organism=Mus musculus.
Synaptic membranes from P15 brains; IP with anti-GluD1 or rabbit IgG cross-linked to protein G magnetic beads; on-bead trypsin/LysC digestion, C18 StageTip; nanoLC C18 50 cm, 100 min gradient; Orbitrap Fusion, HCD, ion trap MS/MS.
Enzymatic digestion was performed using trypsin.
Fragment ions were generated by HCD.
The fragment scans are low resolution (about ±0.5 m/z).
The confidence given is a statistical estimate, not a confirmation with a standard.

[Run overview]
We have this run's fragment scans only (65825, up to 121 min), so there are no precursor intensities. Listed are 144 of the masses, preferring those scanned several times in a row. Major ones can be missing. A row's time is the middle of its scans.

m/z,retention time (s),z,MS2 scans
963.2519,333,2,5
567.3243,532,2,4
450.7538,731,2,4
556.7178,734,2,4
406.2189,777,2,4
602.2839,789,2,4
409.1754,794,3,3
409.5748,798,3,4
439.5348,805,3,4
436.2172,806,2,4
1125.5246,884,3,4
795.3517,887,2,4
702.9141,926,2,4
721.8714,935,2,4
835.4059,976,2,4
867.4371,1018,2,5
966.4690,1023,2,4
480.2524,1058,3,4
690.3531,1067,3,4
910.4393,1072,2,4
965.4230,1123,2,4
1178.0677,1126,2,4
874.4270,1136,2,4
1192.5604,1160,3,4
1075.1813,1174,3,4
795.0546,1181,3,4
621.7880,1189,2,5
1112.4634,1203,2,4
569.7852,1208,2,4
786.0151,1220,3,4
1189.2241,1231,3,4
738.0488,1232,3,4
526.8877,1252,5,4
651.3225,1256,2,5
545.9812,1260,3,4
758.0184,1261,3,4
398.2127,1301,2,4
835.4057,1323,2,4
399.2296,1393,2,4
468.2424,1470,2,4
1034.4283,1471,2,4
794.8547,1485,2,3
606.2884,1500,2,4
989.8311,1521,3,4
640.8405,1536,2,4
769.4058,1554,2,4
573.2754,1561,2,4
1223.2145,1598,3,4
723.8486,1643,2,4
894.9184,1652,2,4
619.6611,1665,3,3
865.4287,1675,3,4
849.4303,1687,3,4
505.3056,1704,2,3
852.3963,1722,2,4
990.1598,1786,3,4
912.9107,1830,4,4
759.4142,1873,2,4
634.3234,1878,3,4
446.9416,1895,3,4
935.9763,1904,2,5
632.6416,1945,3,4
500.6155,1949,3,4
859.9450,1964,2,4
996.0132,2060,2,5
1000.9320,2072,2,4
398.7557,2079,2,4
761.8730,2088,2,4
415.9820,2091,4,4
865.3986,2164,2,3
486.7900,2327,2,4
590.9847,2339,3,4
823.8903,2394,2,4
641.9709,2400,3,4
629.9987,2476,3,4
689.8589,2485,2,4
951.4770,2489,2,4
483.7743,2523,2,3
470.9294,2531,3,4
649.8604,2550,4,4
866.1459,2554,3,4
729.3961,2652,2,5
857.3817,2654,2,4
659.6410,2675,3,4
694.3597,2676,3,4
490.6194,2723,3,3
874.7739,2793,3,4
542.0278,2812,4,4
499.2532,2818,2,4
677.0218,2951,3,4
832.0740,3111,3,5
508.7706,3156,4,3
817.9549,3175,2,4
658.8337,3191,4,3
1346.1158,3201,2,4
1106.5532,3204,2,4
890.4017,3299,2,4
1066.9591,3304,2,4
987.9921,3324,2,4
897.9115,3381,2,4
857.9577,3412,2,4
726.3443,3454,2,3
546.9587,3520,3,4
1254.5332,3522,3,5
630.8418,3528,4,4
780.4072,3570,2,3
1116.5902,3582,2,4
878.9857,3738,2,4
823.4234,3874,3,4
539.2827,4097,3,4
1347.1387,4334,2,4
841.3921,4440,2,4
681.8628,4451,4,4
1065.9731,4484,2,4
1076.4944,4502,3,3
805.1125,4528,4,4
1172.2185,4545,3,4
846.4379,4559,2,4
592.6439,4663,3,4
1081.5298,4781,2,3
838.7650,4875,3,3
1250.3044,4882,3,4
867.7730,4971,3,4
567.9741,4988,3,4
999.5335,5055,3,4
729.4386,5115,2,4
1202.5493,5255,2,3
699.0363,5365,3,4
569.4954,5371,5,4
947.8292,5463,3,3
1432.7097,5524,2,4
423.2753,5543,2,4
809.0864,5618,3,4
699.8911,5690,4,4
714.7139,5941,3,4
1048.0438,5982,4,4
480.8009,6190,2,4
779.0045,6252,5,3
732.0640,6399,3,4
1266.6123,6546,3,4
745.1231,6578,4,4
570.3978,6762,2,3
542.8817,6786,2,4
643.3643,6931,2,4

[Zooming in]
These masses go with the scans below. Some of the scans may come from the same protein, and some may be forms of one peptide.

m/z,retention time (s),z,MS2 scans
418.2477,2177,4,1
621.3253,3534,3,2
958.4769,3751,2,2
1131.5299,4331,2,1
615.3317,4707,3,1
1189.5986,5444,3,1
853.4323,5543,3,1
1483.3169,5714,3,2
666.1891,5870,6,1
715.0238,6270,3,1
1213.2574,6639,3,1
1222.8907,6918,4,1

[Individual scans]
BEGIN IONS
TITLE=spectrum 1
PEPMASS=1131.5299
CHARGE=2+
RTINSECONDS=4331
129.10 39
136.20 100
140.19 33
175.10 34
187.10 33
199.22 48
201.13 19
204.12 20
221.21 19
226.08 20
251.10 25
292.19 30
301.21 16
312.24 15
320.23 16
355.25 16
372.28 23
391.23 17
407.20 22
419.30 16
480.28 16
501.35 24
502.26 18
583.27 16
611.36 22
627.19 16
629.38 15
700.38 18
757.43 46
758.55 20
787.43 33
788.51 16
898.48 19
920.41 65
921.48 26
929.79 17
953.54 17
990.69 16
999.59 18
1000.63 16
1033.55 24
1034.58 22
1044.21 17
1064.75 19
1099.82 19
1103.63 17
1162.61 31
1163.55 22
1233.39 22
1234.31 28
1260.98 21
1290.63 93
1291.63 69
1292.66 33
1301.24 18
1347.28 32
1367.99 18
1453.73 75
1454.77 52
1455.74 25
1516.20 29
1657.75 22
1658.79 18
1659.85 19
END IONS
Assignment: VVYQDGFYGAEIYGGYAAYR, 99%
Source protein: RNA binding protein fox-1 homolog 3 (Rbfox3, Q8BIF2)
Interpreted peaks: 175.10 is y1, 480.28 is y4, 700.38 is y6, 757.43 is y7, 920.41 is y8, 1033.55 is y9, 1162.61 is y10, 1290.63 is y12, 1453.73 is y13, 1657.75 is y15, 199.22 is b2, 320.23 is y2-H2O, 391.23 is y3-H2O, 136.20 is immonium Y, 758.55 is y7 M+1, 921.48 is y8 M+1, 1163.55 is y10 M+1, 1291.63 is y12 M+1, 1454.77 is y13 M+1, 1658.79 is y15 M+1

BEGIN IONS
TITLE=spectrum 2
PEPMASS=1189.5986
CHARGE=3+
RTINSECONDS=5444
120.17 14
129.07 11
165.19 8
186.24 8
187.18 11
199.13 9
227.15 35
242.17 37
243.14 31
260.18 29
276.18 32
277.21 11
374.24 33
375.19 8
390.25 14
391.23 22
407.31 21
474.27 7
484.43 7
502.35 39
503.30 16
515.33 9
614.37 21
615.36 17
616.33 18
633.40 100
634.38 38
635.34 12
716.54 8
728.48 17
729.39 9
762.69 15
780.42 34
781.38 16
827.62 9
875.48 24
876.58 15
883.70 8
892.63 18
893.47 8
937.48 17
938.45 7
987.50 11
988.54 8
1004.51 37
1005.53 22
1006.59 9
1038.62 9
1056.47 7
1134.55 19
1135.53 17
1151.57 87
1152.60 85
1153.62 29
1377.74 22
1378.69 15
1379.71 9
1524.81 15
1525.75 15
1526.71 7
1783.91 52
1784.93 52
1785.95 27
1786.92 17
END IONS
Assignment: none found

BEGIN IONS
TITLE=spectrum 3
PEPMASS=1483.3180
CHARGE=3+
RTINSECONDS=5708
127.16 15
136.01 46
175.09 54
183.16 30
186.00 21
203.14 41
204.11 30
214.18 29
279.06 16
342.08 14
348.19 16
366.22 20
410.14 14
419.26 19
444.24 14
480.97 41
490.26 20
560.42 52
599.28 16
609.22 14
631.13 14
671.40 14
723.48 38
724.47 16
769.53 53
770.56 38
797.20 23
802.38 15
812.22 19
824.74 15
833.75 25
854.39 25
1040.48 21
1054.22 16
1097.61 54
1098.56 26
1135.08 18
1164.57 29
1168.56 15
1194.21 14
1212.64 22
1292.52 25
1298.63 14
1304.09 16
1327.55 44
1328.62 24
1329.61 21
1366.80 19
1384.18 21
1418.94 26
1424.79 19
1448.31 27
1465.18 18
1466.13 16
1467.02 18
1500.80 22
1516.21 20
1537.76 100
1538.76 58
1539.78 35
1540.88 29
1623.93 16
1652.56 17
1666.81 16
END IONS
Assignment: AMYDYSAQDEDEVSFRDGDYIVNVQPIDDGWMYGTVQR, 90%
Source protein: LIM zinc-binding domain-containing Nebulette (Nebl, Q9DC07)
Interpreted peaks: 560.42 is y5, 723.48 is y6, 854.39 is y7, 1040.48 is y8, 1097.61 is y9, 1212.64 is y10, 1327.55 is y11, 1537.76 is y13, 769.53 is y13++, 833.75 is y14++, 1516.21 is y26++, 1054.22 is y27+++, 203.14 is b2, 366.22 is b3, 480.97 is b4, 802.38 is b7, 348.19 is b3-H2O, 175.09 is y1 or a2, 136.01 is immonium Y, 724.47 is y6 M+1, 1098.56 is y9 M+1, 1328.62 is y11 M+1, 1538.76 is y13 M+1

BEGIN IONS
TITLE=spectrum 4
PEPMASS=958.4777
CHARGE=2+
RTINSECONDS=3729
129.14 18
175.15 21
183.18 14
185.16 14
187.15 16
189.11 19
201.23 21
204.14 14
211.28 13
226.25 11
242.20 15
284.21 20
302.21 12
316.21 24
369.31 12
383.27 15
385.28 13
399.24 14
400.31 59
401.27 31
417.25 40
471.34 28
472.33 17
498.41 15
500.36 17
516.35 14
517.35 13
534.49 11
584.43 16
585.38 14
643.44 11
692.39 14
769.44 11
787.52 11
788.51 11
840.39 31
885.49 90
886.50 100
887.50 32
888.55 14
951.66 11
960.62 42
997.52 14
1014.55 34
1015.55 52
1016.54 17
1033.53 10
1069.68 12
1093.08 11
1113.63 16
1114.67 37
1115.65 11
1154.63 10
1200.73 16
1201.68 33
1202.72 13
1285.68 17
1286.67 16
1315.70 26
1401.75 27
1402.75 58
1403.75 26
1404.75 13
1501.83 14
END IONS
Assignment: none found

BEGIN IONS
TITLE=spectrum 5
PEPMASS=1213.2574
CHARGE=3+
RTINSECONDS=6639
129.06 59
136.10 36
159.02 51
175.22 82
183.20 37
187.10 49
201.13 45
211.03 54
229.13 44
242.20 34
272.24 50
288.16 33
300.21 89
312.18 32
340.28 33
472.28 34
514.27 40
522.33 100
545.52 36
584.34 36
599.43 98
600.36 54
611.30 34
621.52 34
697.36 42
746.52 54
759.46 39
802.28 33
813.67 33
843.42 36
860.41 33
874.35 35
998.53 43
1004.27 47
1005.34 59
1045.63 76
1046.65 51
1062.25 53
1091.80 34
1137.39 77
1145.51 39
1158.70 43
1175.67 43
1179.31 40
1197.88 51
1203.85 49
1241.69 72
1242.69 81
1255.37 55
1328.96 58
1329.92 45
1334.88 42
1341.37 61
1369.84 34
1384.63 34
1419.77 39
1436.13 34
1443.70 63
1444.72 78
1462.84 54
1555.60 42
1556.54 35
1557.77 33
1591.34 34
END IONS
Assignment: ADSSEELGAAAETLETQSGSFLDSPVGNQFPTLIR, 90%
Source protein: Protein 4.1 (Epb41, A0A068WAQ5)
Interpreted peaks: 175.22 is y1, 288.16 is y2, 599.43 is y5, 746.52 is y6, 1045.63 is y9, 1241.69 is y11, 621.52 is y11++, 1443.70 is y13, 1203.85 is y22++, 187.10 is b2, 860.41 is b9, 1046.65 is y9 M+1

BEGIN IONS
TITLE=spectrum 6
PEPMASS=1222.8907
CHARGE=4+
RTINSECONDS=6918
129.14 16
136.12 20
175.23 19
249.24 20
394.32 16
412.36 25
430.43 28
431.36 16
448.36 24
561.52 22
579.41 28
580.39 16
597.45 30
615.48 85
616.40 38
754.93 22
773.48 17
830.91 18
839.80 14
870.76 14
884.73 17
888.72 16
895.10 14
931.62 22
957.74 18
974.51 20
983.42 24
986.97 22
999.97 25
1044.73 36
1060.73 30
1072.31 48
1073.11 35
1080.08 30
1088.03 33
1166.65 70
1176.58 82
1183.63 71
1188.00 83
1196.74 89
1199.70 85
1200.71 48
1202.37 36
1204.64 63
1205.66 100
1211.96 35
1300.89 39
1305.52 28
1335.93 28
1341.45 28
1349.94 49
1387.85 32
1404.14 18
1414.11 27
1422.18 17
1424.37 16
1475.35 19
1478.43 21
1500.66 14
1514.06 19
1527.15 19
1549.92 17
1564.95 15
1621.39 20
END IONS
Assignment: no confident match

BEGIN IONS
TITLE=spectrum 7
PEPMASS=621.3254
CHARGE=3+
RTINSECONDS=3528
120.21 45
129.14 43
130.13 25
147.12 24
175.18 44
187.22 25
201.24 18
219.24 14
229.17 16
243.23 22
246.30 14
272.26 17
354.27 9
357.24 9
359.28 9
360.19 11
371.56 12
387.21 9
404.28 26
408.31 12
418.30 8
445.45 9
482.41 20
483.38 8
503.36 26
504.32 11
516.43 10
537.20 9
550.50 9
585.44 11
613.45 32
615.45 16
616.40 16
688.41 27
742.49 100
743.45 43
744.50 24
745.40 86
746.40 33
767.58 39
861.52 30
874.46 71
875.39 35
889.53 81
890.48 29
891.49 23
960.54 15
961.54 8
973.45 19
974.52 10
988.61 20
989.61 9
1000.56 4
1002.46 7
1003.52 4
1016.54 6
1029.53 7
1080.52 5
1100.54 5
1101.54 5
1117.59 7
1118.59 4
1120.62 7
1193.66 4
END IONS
Assignment: RVLLMEFVEGGQVNDR, 99%
Source protein: AarF domain-containing protein kinase 1 (Adck1, Q9D0L4)
Interpreted peaks: 175.18 is y1, 404.28 is y3, 503.36 is y4, 688.41 is y6, 745.40 is y7, 874.46 is y8, 973.45 is y9, 1120.62 is y10, 482.41 is b4, 613.45 is b5, 742.49 is b6, 889.53 is b7, 445.45 is b7++, 988.61 is b8, 1117.59 is b9, 272.26 is y2-H2O, 387.21 is y3-NH3, 550.50 is b9-H2O++, 129.14 is a1, 585.44 is a5, 861.52 is a7, 615.45 is prec-H2O+++, 120.21 is immonium F, 483.38 is b4 M+1, 504.32 is y4 M+1, 743.45 is b6 M+1, 746.40 is y7 M+1, 875.39 is y8 M+1, 890.48 is b7 M+1, 974.52 is y9 M+1, 989.61 is b8 M+1, 1118.59 is b9 M+1

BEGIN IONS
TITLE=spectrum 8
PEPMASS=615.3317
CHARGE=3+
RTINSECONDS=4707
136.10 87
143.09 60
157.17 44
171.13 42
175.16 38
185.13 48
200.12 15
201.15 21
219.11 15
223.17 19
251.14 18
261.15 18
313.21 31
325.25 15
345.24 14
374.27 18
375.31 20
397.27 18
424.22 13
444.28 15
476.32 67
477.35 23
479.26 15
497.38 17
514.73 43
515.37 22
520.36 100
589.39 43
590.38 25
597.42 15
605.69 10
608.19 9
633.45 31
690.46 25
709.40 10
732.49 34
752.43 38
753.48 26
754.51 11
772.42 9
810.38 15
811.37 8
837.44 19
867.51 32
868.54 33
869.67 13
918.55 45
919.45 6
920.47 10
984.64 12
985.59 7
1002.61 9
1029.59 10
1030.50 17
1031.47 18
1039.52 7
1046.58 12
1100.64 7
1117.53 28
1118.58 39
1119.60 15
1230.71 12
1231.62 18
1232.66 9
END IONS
Assignment: AVATTAVISYDYLTSLR, 99%
Source protein: AarF domain-containing protein kinase 1 (Adck1, Q9D0L4)
Interpreted peaks: 175.16 is y1, 375.31 is y3, 476.32 is y4, 589.39 is y5, 752.43 is y6, 867.51 is y7, 1030.50 is y8, 1117.53 is y9, 1230.71 is y10, 837.44 is y15++, 171.13 is b2, 444.28 is b5, 515.37 is b6, 157.17 is y1-H2O, 1100.64 is y9-NH3, 325.25 is b4-H2O, 497.38 is b6-H2O, 143.09 is a2, 136.10 is immonium Y, 477.35 is y4 M+1

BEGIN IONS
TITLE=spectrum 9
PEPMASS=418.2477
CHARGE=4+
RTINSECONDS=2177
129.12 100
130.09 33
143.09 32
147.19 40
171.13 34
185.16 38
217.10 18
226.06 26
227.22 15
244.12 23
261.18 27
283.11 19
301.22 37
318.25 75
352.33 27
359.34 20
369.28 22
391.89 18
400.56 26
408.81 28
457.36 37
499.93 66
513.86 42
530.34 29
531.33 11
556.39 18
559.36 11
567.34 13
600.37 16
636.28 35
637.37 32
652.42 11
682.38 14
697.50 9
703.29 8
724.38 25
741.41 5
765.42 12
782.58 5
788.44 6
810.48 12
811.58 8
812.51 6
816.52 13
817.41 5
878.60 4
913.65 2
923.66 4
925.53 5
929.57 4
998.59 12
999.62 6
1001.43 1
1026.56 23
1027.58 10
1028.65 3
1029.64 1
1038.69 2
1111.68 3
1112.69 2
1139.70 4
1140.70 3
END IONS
Assignment: unidentified

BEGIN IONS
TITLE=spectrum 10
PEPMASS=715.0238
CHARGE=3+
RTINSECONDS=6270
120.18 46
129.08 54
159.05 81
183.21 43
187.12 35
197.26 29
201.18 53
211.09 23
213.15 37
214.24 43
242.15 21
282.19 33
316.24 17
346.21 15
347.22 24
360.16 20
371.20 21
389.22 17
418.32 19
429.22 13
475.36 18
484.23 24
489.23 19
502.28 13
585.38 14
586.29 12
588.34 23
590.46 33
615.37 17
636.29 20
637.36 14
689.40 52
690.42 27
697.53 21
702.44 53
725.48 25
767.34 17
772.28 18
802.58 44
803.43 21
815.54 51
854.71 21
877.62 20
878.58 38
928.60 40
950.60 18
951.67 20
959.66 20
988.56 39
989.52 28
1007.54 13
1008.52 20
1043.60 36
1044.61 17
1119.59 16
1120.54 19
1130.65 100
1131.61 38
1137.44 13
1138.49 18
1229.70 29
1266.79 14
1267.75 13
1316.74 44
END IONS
Assignment: QLFPDFEFMWLVDEAKK, 99%
Source protein: AarF domain-containing protein kinase 1 (Adck1, Q9D0L4)
Interpreted peaks: 346.21 is y3, 475.36 is y4, 590.46 is y5, 689.40 is y6, 802.58 is y7, 988.56 is y8, 1119.59 is y9, 1266.79 is y10, 772.28 is y12++, 951.67 is y15++, 242.15 is b2, 389.22 is b3, 877.62 is b7, 129.08 is y1-H2O, 371.20 is b3-H2O, 214.24 is a2, 120.18 is immonium F, 159.05 is immonium W, 690.42 is y6 M+1, 803.43 is y7 M+1, 989.52 is y8 M+1, 1267.75 is y10 M+1

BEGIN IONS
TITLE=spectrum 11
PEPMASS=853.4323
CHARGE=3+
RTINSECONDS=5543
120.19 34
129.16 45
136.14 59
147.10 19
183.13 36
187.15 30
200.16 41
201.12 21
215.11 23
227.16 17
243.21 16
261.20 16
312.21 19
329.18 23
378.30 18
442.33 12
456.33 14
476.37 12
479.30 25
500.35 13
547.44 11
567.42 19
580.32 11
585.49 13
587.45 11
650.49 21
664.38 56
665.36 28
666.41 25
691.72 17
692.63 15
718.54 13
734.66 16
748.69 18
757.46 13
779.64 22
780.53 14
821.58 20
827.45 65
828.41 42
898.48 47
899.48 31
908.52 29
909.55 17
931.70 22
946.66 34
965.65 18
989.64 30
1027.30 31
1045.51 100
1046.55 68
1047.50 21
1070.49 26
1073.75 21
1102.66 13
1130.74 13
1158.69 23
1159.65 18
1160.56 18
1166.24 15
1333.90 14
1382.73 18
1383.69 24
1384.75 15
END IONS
Assignment: [Gln->pyro-Glu]-QIVKDVLEGYNGTIFAYGQTSSGK, 99%
Source protein: Kinesin heavy chain isoform 5C (Kif5c, P28738)
Interpreted peaks: 147.10 is y1, 378.30 is y4, 479.30 is y5, 664.38 is y7, 827.45 is y8, 898.48 is y9, 1045.51 is y10, 1158.69 is y11, 567.42 is b5, 779.64 is b7, 908.52 is b8, 965.65 is b9, 650.49 is b12++, 757.46 is b14++, 129.16 is y1-H2O, 187.15 is y2-NH3, 1382.73 is b13-H2O, 1383.69 is b13-NH3, 120.19 is immonium F, 136.14 is immonium Y, 665.36 is y7 M+1, 780.53 is b7 M+1, 828.41 is y8 M+1, 899.48 is y9 M+1, 909.55 is b8 M+1, 1046.55 is y10 M+1, 1159.65 is y11 M+1, 1384.75 is b13-NH3 M+1

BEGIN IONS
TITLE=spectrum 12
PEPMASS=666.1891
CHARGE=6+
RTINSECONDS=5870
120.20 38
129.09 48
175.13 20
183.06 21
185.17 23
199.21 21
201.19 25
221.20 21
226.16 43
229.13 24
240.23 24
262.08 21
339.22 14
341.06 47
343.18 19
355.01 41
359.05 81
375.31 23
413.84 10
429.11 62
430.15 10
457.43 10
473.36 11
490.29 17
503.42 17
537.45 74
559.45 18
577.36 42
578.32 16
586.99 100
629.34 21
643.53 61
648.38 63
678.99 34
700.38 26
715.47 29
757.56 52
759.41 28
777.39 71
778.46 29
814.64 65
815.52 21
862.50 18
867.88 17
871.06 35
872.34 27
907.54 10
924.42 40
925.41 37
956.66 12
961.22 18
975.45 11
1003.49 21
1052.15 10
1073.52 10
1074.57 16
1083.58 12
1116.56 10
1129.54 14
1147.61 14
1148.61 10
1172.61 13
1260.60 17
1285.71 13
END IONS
Assignment: GSIMLDREASSLPQLVEMIADHQIETGLLKPDLKDK picked at isotope +1, 90%
Source protein: Electrogenic sodium bicarbonate cotransporter 1 (Slc4a4, O88343)
Interpreted peaks: 262.08 is y2, 503.42 is y4, 715.47 is y6, 956.66 is y8, 961.22 is y17++, 1083.58 is y19++, 1260.60 is b12, 129.09 is y1-H2O, 240.23 is b3-H2O, 678.99 is y18+++ or y12++, 1129.54 is b11-H2O or b21++, 1147.61 is b11 or y20++

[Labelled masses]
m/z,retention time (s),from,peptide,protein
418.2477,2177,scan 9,no label,-
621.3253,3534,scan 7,RVLLMEFVEGGQVNDR,Adck1
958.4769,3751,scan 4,no label,-
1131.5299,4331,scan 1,VVYQDGFYGAEIYGGYAAYR,Rbfox3
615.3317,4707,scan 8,AVATTAVISYDYLTSLR,Adck1
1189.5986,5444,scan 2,no label,-
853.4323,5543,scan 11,[Gln->pyro-Glu]-QIVKDVLEGYNGTIFAYGQTSSGK,Kif5c
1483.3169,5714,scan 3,AMYDYSAQDEDEVSFRDGDYIVNVQPIDDGWMYGTVQR,Nebl
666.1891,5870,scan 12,GSIMLDREASSLPQLVEMIADHQIETGLLKPDLKDK picked at isotope +1,Slc4a4
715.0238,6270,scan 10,QLFPDFEFMWLVDEAKK,Adck1
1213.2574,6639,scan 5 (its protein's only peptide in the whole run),ADSSEELGAAAETLETQSGSFLDSPVGNQFPTLIR,Epb41 (rests on one peptide)
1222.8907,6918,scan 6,no label,-

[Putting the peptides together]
- Scans 7, 8 and 10: 3 peptides of AarF domain-containing protein kinase 1 (Adck1, Q9D0L4). These scans cover residues 42-58, 202-218 and 259-274 of its 525 residues.